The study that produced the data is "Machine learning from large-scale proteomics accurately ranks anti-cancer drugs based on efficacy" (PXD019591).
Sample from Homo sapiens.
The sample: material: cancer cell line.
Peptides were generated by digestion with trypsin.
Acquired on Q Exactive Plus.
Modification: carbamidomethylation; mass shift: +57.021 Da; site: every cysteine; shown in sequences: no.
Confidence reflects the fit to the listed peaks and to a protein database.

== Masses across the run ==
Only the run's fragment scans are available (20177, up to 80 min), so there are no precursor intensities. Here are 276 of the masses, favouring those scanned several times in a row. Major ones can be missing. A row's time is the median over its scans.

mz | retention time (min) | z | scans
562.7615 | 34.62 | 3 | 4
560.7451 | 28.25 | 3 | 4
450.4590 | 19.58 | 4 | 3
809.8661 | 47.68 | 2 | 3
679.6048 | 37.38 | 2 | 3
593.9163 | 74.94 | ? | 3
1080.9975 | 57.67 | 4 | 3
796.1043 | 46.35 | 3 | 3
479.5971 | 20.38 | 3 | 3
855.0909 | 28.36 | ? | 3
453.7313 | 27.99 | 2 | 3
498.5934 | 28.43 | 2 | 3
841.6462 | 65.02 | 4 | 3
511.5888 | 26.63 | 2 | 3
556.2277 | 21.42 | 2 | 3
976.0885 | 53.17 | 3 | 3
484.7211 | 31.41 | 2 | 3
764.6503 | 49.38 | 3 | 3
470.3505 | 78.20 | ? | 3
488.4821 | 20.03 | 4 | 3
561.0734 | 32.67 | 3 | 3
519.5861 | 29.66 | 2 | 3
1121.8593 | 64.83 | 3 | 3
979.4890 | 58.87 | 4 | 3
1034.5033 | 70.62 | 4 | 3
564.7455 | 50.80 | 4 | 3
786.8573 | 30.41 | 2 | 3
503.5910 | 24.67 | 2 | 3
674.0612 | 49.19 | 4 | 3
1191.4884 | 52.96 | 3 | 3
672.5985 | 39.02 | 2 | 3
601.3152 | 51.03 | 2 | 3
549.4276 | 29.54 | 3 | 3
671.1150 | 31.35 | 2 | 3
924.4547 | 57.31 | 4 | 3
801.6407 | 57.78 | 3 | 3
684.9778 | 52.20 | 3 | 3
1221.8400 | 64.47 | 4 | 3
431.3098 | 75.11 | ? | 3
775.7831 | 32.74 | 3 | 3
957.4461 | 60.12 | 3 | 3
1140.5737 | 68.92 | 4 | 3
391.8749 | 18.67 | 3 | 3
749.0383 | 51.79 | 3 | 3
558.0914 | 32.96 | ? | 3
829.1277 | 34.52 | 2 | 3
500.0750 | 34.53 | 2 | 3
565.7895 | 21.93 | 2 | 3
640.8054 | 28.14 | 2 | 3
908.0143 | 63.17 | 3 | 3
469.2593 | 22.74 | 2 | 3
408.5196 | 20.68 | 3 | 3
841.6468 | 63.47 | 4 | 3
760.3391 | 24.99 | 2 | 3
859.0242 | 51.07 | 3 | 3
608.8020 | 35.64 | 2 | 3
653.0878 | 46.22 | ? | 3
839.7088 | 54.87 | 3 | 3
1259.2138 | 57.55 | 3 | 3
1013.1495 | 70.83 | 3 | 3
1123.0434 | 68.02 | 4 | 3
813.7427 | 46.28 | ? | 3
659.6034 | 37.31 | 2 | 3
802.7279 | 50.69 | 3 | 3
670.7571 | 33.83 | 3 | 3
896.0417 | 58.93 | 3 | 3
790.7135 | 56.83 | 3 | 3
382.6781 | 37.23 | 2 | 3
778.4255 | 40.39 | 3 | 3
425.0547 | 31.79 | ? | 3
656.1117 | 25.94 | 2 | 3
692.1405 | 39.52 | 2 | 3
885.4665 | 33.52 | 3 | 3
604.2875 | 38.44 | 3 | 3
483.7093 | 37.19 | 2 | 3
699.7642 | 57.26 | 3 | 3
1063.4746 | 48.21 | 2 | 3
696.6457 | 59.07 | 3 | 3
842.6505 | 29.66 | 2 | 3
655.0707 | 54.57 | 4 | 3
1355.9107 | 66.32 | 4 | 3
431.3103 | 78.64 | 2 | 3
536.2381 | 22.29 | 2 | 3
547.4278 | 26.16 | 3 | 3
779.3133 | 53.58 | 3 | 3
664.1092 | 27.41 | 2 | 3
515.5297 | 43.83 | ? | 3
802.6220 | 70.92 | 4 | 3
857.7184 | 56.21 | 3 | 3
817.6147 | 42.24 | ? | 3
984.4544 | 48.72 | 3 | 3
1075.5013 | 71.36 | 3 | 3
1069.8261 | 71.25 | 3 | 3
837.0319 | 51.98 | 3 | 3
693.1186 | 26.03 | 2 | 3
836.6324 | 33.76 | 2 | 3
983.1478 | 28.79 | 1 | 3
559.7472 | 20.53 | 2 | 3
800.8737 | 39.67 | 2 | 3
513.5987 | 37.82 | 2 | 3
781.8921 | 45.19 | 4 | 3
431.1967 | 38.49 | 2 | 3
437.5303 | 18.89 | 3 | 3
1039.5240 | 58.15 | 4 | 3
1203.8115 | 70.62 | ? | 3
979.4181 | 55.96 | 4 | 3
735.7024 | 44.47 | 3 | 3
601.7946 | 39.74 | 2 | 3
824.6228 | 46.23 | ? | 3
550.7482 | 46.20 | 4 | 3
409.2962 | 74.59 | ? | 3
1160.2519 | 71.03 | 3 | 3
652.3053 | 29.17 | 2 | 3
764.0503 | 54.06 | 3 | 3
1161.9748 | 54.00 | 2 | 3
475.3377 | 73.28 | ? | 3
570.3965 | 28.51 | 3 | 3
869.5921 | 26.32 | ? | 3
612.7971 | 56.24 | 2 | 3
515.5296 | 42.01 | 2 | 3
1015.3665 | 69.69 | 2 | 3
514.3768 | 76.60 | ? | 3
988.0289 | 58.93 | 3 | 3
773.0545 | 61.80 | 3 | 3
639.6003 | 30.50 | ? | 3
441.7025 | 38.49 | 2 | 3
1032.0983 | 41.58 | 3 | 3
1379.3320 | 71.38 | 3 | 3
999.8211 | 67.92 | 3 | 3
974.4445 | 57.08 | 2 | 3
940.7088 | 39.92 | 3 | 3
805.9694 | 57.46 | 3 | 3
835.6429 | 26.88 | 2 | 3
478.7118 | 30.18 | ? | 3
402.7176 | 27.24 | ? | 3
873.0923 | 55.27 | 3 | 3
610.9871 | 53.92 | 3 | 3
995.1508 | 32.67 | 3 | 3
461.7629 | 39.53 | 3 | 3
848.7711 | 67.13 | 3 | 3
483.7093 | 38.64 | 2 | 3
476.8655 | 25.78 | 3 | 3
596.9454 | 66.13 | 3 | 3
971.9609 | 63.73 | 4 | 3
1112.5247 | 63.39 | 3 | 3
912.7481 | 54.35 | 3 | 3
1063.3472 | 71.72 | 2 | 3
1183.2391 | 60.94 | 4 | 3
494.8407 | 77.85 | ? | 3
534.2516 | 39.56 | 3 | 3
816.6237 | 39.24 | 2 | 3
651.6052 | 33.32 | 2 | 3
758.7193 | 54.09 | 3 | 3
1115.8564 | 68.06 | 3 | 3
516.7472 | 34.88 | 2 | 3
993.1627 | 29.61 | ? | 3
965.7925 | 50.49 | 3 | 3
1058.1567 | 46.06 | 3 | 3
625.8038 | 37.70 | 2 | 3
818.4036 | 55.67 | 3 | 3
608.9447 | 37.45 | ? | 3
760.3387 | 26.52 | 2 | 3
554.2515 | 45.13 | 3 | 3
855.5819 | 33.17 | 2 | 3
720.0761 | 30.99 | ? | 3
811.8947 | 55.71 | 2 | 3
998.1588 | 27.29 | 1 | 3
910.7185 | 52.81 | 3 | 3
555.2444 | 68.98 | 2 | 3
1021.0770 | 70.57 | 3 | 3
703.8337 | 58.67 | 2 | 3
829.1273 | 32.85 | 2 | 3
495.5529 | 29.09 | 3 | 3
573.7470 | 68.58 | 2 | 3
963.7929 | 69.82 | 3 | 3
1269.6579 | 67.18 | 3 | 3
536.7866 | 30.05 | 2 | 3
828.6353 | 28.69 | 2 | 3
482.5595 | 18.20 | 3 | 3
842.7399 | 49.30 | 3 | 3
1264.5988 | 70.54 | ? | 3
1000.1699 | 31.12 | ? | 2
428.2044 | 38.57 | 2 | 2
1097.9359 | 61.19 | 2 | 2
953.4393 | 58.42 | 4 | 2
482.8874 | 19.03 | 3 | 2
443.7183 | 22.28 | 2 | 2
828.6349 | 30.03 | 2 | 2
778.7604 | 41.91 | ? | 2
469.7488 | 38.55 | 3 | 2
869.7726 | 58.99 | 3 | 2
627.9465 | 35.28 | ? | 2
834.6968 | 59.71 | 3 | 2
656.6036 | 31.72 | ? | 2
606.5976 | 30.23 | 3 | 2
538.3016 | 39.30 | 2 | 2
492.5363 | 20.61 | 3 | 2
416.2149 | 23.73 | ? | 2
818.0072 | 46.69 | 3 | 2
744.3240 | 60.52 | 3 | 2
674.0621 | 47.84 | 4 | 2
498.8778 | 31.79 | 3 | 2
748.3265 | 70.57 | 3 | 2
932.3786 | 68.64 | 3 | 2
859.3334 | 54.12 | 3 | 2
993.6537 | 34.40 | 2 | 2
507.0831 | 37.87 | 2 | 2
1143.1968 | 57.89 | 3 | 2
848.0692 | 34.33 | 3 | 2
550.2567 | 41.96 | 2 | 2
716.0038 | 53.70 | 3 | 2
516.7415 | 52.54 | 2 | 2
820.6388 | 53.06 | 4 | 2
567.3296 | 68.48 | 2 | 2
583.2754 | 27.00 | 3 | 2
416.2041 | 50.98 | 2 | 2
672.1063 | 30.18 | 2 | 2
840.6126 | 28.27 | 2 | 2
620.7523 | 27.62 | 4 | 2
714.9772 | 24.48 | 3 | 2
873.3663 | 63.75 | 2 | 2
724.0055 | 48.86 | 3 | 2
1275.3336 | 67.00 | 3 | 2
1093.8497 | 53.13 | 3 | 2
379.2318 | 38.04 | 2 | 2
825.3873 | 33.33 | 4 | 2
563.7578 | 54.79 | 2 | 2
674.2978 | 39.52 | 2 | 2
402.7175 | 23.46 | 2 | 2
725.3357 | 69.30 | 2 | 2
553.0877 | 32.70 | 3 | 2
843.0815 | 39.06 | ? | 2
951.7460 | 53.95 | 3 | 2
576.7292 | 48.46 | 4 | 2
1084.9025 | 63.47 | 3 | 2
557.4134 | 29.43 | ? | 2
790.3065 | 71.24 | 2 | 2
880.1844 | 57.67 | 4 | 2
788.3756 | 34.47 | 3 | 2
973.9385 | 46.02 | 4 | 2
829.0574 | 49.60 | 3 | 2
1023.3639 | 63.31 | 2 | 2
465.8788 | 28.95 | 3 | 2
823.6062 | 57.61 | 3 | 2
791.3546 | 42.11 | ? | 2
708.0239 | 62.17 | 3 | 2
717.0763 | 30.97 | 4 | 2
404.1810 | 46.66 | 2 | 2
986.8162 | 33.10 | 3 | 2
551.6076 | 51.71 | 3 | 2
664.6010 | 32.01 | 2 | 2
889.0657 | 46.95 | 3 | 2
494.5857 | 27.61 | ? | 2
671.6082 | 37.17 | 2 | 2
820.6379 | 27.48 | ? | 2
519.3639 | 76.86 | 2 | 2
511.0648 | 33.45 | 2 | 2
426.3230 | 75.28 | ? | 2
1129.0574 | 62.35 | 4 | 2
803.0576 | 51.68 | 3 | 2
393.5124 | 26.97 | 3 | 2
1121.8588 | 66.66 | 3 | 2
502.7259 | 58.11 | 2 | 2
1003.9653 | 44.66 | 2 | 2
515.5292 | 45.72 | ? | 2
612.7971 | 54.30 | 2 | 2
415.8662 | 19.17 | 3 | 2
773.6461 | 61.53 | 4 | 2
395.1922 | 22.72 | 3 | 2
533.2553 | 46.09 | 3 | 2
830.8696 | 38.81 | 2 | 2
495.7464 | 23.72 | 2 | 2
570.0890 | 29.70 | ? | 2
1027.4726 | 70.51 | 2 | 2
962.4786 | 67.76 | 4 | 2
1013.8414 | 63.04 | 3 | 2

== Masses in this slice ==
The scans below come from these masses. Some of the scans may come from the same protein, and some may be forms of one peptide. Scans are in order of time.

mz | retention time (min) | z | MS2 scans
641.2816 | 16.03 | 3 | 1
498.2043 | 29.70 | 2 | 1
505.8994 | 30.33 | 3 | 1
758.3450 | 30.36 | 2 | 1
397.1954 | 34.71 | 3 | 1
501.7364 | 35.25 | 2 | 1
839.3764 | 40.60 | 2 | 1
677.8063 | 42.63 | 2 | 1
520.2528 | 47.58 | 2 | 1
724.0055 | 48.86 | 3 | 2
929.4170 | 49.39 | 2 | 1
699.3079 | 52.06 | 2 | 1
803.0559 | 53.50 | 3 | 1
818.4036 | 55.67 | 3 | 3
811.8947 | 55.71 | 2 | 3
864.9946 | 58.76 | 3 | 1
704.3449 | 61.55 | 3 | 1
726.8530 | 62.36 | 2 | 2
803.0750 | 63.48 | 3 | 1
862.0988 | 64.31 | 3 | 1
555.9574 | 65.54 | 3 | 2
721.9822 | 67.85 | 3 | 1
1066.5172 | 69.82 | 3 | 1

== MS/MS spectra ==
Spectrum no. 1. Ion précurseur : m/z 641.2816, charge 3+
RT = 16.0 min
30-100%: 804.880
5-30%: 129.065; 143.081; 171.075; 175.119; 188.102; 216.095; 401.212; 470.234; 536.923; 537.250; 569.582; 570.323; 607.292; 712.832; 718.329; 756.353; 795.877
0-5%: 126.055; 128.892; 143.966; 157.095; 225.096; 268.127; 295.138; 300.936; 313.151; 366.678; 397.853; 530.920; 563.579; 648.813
Potential peptides:
  NTPSQHSHSIQHS[Phospho]PER (prob. 98%)
Fragment annotation: 175.119 y1+, 188.102 a2+, 216.095 b2+, 295.138 b3-H2O+, 313.151 b3+, 401.212 y3+, 470.234 y4-H3PO4+, 569.582 y14+++, 607.292 y5-H3PO4+, 648.813 y11-H3PO4++, 712.832 y12-H3PO4++, 756.353 y13-H3PO4++, 804.880 y14-H3PO4++

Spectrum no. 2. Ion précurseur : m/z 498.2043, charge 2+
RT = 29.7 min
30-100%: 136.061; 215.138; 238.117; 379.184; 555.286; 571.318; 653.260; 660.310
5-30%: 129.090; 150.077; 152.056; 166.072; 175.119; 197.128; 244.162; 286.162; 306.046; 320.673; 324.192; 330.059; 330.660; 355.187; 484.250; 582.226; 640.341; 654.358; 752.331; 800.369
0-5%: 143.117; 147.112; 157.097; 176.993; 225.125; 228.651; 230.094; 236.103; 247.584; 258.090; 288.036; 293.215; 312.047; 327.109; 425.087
Potential peptides:
  PCS[Phospho]PGLER (prob. 98%)
Fragment annotation: 175.119 y1+, 230.094 a2+, 258.090 b2+, 286.162 y5++, 320.673 y6-H3PO4++, 327.109 b3-H3PO4+, 425.087 b3+, 571.318 y5+, 640.341 y6-H3PO4+, 800.369 y7-H3PO4+

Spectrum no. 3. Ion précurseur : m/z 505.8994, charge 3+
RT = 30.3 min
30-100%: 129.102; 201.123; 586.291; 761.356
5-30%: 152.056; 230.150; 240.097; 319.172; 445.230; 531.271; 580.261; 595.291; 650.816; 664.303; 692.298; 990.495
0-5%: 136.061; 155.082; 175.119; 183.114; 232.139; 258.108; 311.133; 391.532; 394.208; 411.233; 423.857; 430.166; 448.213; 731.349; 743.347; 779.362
Potential peptides:
  VEQATKPS[Phospho]FESGR (prob. 99%)
Fragment annotation: 175.119 y1+, 201.123 a2+, 230.150 internal TK, 232.139 y2+, 240.097 internal EQ-H2O, 258.108 internal EQ, 319.172 y3+, 430.166 y7++, 445.230 y8-H3PO4++, 448.213 y4+, 531.271 y10-H3PO4++, 580.261 y10++, 595.291 y5+, 664.303 y6-H3PO4+, 761.356 y7-H3PO4+, 990.495 y9-H3PO4+

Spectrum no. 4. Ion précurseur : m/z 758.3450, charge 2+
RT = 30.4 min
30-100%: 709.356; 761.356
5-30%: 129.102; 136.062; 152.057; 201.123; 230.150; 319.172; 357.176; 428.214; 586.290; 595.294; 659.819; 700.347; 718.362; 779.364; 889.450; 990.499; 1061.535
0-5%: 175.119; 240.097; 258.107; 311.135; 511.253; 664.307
Potential peptides:
  VEQATKPS[Phospho]FESGR (prob. 95%)
Fragment annotation: 175.119 y1+, 201.123 a2+, 230.150 internal TK, 240.097 internal EQ-H2O, 258.107 internal EQ, 319.172 y3+, 357.176 b3+, 428.214 b4+, 511.253 b5-H2O+, 659.819 y12-H3PO4++, 664.307 y6-H3PO4+, 709.356 prec-H3PO4++, 761.356 y7-H3PO4+, 889.450 y8-H3PO4+, 990.499 y9-H3PO4+, 1061.535 y10-H3PO4+

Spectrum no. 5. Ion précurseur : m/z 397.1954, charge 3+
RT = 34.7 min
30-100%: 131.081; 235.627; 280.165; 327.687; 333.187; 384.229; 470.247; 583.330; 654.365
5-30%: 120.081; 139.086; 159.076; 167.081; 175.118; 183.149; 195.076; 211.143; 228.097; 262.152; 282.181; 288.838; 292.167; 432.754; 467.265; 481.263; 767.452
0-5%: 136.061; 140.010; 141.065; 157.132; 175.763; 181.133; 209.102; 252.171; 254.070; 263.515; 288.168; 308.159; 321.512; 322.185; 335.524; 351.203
Potential peptides:
  SAS[Phospho]PLALHASR (prob. 98%)
Fragment annotation: 131.081 a2+, 141.065 b2-H2O+, 159.076 b2+, 175.118 y1+, 183.149 internal PL-CO, 209.102 internal HA, 211.143 internal PL, 228.097 b3-H3PO4+, 235.627 y4++, 262.152 y2+, 282.181 internal PLA, 288.838 y8+++, 292.167 y5++, 322.185 internal ALH, 327.687 y6++, 333.187 y3+, 384.229 y7++, 432.754 y8++, 467.265 y9-H3PO4++, 470.247 y4+, 583.330 y5+, 654.365 y6+, 767.452 y7+

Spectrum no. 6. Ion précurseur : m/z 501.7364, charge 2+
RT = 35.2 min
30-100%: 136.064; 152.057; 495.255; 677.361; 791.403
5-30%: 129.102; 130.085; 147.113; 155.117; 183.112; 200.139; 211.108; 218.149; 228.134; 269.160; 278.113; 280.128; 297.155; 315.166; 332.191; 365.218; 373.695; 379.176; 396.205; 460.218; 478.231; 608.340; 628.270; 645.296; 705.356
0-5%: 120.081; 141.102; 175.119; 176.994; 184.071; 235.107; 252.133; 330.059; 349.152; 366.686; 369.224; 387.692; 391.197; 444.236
Potential peptides:
  INS[Phospho]IYNAK (prob. 99%)
Fragment annotation: 129.102 y1-H2O+, 130.085 y1-NH3+, 147.113 y1+, 200.139 a2+, 211.108 b2-NH3+, 218.149 y2+, 228.134 b2+, 278.113 internal YN, 297.155 b3-H3PO4+, 315.166 y3-NH3+, 332.191 y3+, 349.152 internal YNA, 391.197 internal IYN, 396.205 y7-H3PO4++, 478.231 y4-NH3+, 495.255 y4+, 608.340 y5+, 677.361 y6-H3PO4+, 791.403 y7-H3PO4+

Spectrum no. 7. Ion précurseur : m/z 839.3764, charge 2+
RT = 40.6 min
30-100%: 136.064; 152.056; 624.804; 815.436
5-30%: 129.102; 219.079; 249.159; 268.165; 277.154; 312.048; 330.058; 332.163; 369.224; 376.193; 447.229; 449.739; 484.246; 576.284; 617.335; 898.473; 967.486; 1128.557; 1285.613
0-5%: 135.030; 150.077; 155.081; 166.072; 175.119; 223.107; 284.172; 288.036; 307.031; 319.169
Potential peptides:
  LYSSGSST[Phospho]PTGLAGGSR (prob. 95%)
Fragment annotation: 175.119 y1+, 249.159 a2+, 277.154 b2+, 319.169 y3+, 376.193 y4+, 447.229 y5+, 449.739 y10-H3PO4++, 617.335 y7+, 815.436 y9+, 898.473 y10-H3PO4+

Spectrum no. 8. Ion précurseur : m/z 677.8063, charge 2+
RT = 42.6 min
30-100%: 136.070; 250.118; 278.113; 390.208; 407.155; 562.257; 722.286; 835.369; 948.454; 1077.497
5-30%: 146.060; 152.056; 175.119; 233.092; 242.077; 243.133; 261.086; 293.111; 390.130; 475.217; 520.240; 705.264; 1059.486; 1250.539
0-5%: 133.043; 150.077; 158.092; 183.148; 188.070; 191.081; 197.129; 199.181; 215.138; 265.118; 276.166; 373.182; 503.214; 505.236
Potential peptides:
  NYELLCGDNTR (prob. 99%)
Fragment annotation: 133.043 imm C(cam), 158.092 y1-NH3+, 175.119 y1+, 215.138 internal EL-CO, 243.133 internal EL, 250.118 a2+, 261.086 b2-NH3+, 265.118 internal YE-CO, 276.166 y2+, 278.113 b2+, 293.111 internal YE, 373.182 y3-NH3+, 390.130 b3-NH3+, 390.208 y3+, 407.155 b3+, 503.214 b4-NH3+, 505.236 y4+, 520.240 b4+, 562.257 y5+, 705.264 y6-NH3+, 722.286 y6+, 835.369 y7+, 948.454 y8+, 1059.486 y9-H2O+, 1077.497 y9+

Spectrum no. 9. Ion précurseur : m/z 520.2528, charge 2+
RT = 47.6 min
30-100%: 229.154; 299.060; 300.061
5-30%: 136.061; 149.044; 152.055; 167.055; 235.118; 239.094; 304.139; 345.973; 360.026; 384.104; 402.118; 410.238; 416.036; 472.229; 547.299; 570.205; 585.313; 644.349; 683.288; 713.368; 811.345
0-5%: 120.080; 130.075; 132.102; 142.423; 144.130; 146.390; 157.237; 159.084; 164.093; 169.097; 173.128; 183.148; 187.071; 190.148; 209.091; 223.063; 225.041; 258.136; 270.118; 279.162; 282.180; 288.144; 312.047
Potential peptides:
  KRMVES[Phospho]PL (prob. 90%)
Fragment annotation: 132.102 y1+, 229.154 y2+, 644.349 b5+, 713.368 b6-H3PO4+, 811.345 b6+

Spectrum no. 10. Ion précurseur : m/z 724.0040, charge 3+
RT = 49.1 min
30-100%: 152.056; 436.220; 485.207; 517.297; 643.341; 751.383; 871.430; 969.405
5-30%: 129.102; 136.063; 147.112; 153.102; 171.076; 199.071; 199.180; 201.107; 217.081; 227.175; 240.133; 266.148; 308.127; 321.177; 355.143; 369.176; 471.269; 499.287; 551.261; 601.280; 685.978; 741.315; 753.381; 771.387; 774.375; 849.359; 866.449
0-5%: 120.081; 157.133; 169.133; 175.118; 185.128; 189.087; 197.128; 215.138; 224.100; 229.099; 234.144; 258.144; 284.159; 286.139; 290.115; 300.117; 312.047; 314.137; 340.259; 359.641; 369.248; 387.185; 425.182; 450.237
Potential peptides:
  EKEVDGLLTSEPMGS[Phospho]PVSSK (prob. 99%)
Fragment annotation: 129.102 y1-H2O+, 147.112 y1+, 169.133 internal PV-CO, 171.076 internal TS-H2O, 189.087 internal TS, 197.128 internal PV, 199.071 internal SE-H2O, 199.180 internal LL-CO, 215.138 internal LT, 217.081 internal SE, 227.175 internal LL, 229.099 internal PM, 234.144 y2+, 240.133 b2-H2O+, 258.144 b2+, 266.148 internal PVS-H2O, 284.159 internal PVS, 286.139 internal DGL, 321.177 y3+, 369.176 b3-H2O+, 387.185 b3+, 436.220 y9-H3PO4++, 485.207 y9++, 499.287 y5-H2O+, 517.297 y5+, 601.280 b5+, 643.341 y7-H3PO4+, 741.315 y7+, 753.381 b7-H2O+, 771.387 b7+, 774.375 y8-H3PO4+, 866.449 b8-H2O+, 871.430 y9-H3PO4+, 969.405 y9+

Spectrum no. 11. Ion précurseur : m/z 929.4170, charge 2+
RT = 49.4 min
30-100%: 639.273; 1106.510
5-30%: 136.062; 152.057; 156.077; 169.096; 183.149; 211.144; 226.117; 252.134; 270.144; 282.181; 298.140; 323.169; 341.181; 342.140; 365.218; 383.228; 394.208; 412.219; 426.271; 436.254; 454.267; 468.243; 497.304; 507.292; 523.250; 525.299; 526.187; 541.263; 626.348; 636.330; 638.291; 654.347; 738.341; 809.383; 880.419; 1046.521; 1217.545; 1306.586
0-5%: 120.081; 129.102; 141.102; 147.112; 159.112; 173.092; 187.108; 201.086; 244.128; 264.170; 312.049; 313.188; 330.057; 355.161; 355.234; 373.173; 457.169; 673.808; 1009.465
Potential peptides:
  LPATAAEPEAAVIS[Phospho]N[Deamidated]GEH (prob. 90%)
Fragment annotation: 141.102 internal PA-CO, 156.077 y1+, 169.096 internal PA, 173.092 internal AT, 183.149 a2+, 201.086 internal AE, 211.144 b2+, 226.117 internal ATA-H2O, 244.128 internal ATA, 252.134 internal PAT-H2O, 264.170 b3-H2O+, 270.144 internal PAT, 282.181 b3+, 298.140 internal AEP, 341.181 internal PATA, 342.140 y3+, 355.234 a4+, 365.218 b4-H2O+, 373.173 internal TAAE, 383.228 b4+, 412.219 internal PATAA, 426.271 a5+, 436.254 b5-H2O+, 454.267 b5+, 457.169 y4+, 468.243 internal PEAAV, 497.304 a6+, 507.292 b6-H2O+, 525.299 b6+, 526.187 y5-H3PO4+, 541.263 internal PATAAE, 626.348 a7+, 636.330 b7-H2O+, 639.273 y6-H3PO4+, 654.347 b7+, 738.341 y7-H3PO4+, 809.383 y8-H3PO4+, 880.419 prec-H3PO4++, 1009.465 y10-H3PO4+, 1106.510 y11-H3PO4+, 1306.586 y13-H3PO4+

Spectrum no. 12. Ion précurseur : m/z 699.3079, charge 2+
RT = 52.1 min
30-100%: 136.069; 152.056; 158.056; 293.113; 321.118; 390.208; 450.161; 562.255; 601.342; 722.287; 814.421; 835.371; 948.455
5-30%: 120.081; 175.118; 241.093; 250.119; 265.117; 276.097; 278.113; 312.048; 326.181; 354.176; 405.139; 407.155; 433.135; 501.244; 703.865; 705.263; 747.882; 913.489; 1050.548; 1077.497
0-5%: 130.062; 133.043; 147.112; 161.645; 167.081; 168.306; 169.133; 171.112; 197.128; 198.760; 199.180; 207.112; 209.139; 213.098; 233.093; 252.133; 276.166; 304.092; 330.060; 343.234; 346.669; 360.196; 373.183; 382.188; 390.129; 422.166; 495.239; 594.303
Relative to scan 8, the neutral mass is about 43.00 Da heavier. Shared peaks include that scan's y1+, y2+, y3+, y5+, y6+, y7+, y8+ and y9+. Shifted by that mass: scan 8's b2+ to 321.118, b3+ to 450.161.
Potential peptides:
  [Carbamyl]-NYELLCGDNTR (prob. 90%)
Fragment annotation: 130.062 a1+, 133.043 imm C(cam), 158.056 b1+, 175.118 y1+, 265.117 internal YE-CO, 276.166 y2+, 293.113 internal YE, 304.092 b2-NH3+, 321.118 b2+, 373.183 y3-NH3+, 390.208 y3+, 422.166 a3+, 433.135 b3-NH3+, 450.161 b3+, 562.255 y5+, 705.263 y6-NH3+, 722.287 y6+, 835.371 y7+, 948.455 y8+, 1077.497 y9+

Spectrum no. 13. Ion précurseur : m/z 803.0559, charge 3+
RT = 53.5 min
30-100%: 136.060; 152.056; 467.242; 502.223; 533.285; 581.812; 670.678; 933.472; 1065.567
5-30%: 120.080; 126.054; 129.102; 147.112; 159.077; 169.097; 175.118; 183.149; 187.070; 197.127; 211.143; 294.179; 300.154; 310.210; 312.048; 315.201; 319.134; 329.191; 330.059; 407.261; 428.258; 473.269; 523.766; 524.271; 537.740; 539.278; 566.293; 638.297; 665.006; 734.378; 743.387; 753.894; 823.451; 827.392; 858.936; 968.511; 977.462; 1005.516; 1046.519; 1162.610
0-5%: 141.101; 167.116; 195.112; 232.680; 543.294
Potential peptides:
  GDGVT[Phospho]PPAGTAAPAPPPLSQDVPGR at M+2 (prob. 85%)
  GDGVTPPAGT[Phospho]AAPAPPPLSQDVPGR at M+2 (prob. 5%)
Fragment annotation under the best match: 175.118 y1+, 329.191 y3+, 428.258 y4+, 533.285 y10++, 543.294 y5+, 581.812 y11++, 968.511 y9+, 977.462 b12-H3PO4+, 1065.567 y10+, 1162.610 y11+

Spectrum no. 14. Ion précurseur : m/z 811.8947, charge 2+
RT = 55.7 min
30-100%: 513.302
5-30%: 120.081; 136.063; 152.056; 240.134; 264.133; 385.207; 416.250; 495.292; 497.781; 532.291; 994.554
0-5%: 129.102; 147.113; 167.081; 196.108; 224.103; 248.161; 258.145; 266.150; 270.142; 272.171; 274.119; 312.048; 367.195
Potential peptides: no peptide assigned

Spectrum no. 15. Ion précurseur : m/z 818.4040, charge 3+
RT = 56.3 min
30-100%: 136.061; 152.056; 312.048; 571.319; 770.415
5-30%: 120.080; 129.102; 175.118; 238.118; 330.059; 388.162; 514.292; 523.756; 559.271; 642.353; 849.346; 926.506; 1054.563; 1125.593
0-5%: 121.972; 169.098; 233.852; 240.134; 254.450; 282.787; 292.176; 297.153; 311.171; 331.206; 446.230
Potential peptides:
  HSYPPALGS[Phospho]PGALAGAGVGAAGPLER (prob. 90%)
Fragment annotation: 169.098 internal PA, 175.118 y1+, 297.153 internal AAGP, 388.162 b3+, 514.292 y4+, 523.756 b11-H3PO4++, 559.271 b12-H3PO4++, 571.319 y5+, 642.353 y6+, 770.415 y8+, 926.506 y10+, 1054.563 y12+, 1125.593 y13+

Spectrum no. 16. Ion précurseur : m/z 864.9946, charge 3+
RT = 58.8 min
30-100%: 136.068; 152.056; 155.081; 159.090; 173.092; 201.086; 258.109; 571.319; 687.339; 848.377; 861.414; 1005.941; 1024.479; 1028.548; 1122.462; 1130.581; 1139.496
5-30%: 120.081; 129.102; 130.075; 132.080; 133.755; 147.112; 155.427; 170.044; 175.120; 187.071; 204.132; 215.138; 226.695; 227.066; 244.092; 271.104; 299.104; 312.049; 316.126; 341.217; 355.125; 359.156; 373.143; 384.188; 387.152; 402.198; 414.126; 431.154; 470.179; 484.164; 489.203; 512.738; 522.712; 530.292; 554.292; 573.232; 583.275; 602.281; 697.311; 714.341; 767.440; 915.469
Potential peptides:
  AEGEWEDQEALDY[Phospho]FSDKES[Phospho]GK (prob. 50%)
  AEGEWEDQEALDYFS[Phospho]DKES[Phospho]GK (prob. 35%)
  AEGEWEDQEALDY[Phospho]FS[Phospho]DKESGK (prob. 10%)
Fragment annotation under the best match: 120.081 imm F, 129.102 y1-H2O+, 147.112 y1+, 159.090 imm W, 173.092 a2+, 201.086 b2+, 204.132 y2+, 258.109 b3+, 359.156 a4+, 387.152 b4+, 402.198 y4-H3PO4+, 431.154 internal WED, 489.203 y8++, 530.292 y5-H3PO4+, 573.232 b5+, 1122.462 y9-H3PO4+

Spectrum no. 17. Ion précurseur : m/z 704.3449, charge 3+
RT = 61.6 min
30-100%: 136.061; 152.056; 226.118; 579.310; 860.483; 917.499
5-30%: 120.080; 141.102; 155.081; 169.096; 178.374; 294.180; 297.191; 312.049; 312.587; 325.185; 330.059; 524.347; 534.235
Potential peptides:
  S[Phospho]HSTGFIEGVVGPALPSTFK (prob. 45%)
  SHS[Phospho]TGFIEGVVGPALPSTFK (prob. 10%)
  SHST[Phospho]GFIEGVVGPALPSTFK (prob. 5%)
Fragment annotation under the best match: 120.080 imm F, 226.118 internal GPA, 294.180 y2+, 325.185 internal VGPA, 579.310 y5+, 860.483 y8+, 917.499 y9+

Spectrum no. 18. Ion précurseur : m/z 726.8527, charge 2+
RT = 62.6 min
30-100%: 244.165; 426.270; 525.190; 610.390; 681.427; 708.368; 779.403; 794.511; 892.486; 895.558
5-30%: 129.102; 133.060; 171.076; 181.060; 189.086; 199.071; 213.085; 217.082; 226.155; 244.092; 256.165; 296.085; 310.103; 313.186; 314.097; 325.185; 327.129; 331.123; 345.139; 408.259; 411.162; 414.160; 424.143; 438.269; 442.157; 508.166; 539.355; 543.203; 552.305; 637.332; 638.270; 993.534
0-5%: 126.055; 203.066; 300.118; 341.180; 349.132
Potential peptides:
  ESDQTLAALLS[Phospho]PK (prob. 99%)
Fragment annotation: 129.102 y1-H2O+, 189.086 a2+, 199.071 b2-H2O+, 203.066 internal SD, 217.082 b2+, 226.155 y2-H2O+, 244.092 internal DQ, 244.165 y2+, 256.165 internal LAA, 313.186 y3-H3PO4+, 314.097 b3-H2O+, 327.129 internal DQT-H2O, 331.123 internal SDQ, 345.139 internal DQT, 411.162 y3+, 426.270 y4-H3PO4+, 442.157 b4-H2O+, 539.355 y5-H3PO4+, 543.203 b5-H2O+, 610.390 y6-H3PO4+, 637.332 y5+, 681.427 y7-H3PO4+, 708.368 y6+, 779.403 y7+, 794.511 y8-H3PO4+, 892.486 y8+, 895.558 y9-H3PO4+, 993.534 y9+

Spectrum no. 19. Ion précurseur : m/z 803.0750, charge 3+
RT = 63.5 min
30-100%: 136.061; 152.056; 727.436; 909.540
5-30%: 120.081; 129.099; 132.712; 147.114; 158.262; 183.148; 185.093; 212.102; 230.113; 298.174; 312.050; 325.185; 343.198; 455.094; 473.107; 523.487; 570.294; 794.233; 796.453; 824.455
Potential peptides:
  QTLPISGSQTGSSGVIS[Phospho]PQELLK (prob. 90%)
Fragment annotation: 147.114 y1+, 212.102 b2-H2O+, 230.113 b2+, 298.174 internal PIS, 325.185 b3-H2O+, 343.198 b3+, 727.436 y6+, 796.453 y7-H3PO4+, 909.540 y8-H3PO4+

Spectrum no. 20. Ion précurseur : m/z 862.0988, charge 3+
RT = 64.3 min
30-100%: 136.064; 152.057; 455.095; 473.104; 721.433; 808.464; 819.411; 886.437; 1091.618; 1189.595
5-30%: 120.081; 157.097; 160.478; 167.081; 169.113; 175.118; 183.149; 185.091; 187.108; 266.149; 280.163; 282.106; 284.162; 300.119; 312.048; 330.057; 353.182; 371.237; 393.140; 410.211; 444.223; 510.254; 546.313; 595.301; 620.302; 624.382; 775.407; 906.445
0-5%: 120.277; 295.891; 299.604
Potential peptides:
  SGIGQPAFQPDSPLPSVSPALS[Phospho]PVR (prob. 90%)
Fragment annotation: 120.081 imm F, 157.097 internal SP-CO, 167.081 internal SP-H2O, 175.118 y1+, 185.091 internal SP, 187.108 internal SV, 266.149 internal PSV-H2O, 282.106 internal PDS-H2O, 284.162 internal PSV, 300.119 internal PDS, 371.237 y3+, 410.211 y7++, 444.223 internal QPAF, 510.254 internal PDSPL, 546.313 y11-H3PO4++, 595.301 y11++, 624.382 y6-H3PO4+, 721.433 y7-H3PO4+, 808.464 y8-H3PO4+, 819.411 y7+, 886.437 b9+, 906.445 y8+, 1091.618 y11-H3PO4+, 1189.595 y11+

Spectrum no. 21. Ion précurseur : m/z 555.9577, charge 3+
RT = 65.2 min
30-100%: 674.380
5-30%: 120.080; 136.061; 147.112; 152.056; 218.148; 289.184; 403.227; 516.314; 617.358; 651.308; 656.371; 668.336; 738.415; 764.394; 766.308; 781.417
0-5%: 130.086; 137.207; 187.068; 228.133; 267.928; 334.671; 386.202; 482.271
Potential peptides:
  GKGPLKNTSDVIS[Phospho]AAK (prob. 55%)
  GKGPLKNTS[Phospho]DVISAAK (prob. 10%)
Fragment annotation under the best match: 130.086 y1-NH3+, 147.112 y1+, 218.148 y2+, 289.184 y3+, 334.671 y6++, 651.308 y6-NH3+, 668.336 y6+

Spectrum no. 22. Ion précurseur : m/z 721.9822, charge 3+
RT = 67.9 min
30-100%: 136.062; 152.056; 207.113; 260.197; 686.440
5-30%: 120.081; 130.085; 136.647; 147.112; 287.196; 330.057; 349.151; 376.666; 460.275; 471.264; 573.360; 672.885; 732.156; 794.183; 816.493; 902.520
Potential peptides:
  SFNMMS[Phospho]PTGDNSELLAEIK (prob. 75%)
  SFNMMSPT[Phospho]GDNSELLAEIK (prob. 10%)
Fragment annotation under the best match: 120.081 imm F, 130.085 y1-NH3+, 147.112 y1+, 207.113 a2+, 260.197 y2+, 349.151 b3+, 460.275 y4+, 573.360 y5+, 686.440 y6+, 902.520 y8+

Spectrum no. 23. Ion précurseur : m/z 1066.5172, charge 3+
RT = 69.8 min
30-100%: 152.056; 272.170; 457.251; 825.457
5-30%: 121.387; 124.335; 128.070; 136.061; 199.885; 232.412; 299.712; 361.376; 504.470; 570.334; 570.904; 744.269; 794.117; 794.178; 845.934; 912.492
Potential peptides:
  ISVMQSPLVGVTSTPGTGQS[Phospho]MFSPASIGQPR (prob. 25%)
  ISVMQS[Phospho]PLVGVTSTPGTGQSMFSPASIGQPR (prob. 15%)
  ISVMQSPLVGVTST[Phospho]PGTGQSMFSPASIGQPR (prob. 5%)
Fragment annotation under the best match: 272.170 y2+, 457.251 y4+, 570.334 y5+, 825.457 y8+, 912.492 y9+

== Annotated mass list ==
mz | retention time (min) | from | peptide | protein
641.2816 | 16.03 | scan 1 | NTPSQHSHSIQHS[Phospho]PER | BCLAF1
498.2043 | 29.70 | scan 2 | PCS[Phospho]PGLER | ITPKA
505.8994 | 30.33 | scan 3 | VEQATKPS[Phospho]FESGR | RBMX
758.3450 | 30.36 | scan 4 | VEQATKPS[Phospho]FESGR | RBMX
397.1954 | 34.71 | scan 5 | SAS[Phospho]PLALHASR | MICALL1
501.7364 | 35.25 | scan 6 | INS[Phospho]IYNAK | DENND2B
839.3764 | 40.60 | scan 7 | LYSSGSST[Phospho]PTGLAGGSR | SIPA1L3
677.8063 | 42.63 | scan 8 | NYELLCGDNTR | TF of Bos taurus, a contaminant
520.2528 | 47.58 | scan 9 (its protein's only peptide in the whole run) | KRMVES[Phospho]PL | SLC14A1 (rests on one peptide)
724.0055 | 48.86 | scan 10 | EKEVDGLLTSEPMGS[Phospho]PVSSK | ATXN2L
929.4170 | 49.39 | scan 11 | LPATAAEPEAAVIS[Phospho]N[Deamidated]GEH | HMGCS1
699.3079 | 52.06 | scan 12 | [Carbamyl]-NYELLCGDNTR | TF of Bos taurus, a contaminant
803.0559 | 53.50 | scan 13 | GDGVT[Phospho]PPAGTAAPAPPPLSQDVPGR at M+2 (site uncertain) | EHMT2
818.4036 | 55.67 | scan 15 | HSYPPALGS[Phospho]PGALAGAGVGAAGPLER | AJUBA
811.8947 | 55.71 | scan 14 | unassigned | -
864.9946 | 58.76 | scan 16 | AEGEWEDQEALDY[Phospho]FSDKES[Phospho]GK (site uncertain) | BCLAF1
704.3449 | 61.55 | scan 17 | S[Phospho]HSTGFIEGVVGPALPSTFK (only a guess) | NUAK1, if the peptide is right
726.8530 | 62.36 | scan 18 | ESDQTLAALLS[Phospho]PK | SON
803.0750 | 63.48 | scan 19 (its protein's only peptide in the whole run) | QTLPISGSQTGSSGVIS[Phospho]PQELLK | DCP1B (rests on one peptide)
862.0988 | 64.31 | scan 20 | SGIGQPAFQPDSPLPSVSPALS[Phospho]PVR | ESPN
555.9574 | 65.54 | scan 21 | GKGPLKNTSDVIS[Phospho]AAK (uncertain) | CTNNA1, if the peptide is right
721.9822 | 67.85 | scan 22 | SFNMMS[Phospho]PTGDNSELLAEIK (site uncertain) | ESPN
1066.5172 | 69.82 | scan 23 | ISVMQSPLVGVTSTPGTGQS[Phospho]MFSPASIGQPR (only a guess) | NUP35, if the peptide is right

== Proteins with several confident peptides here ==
- Scans 1 and 16: 2 peptides of Bcl-2-associated transcription factor 1 (BCLAF1, Q9NYF8). These scans cover residues 256-271 and 371-391 of its 920 residues.
- Scans 20 and 22: 2 peptides of Espin (ESPN, B1AK53). These scans cover residues 642-660 and 679-703 of its 854 residues.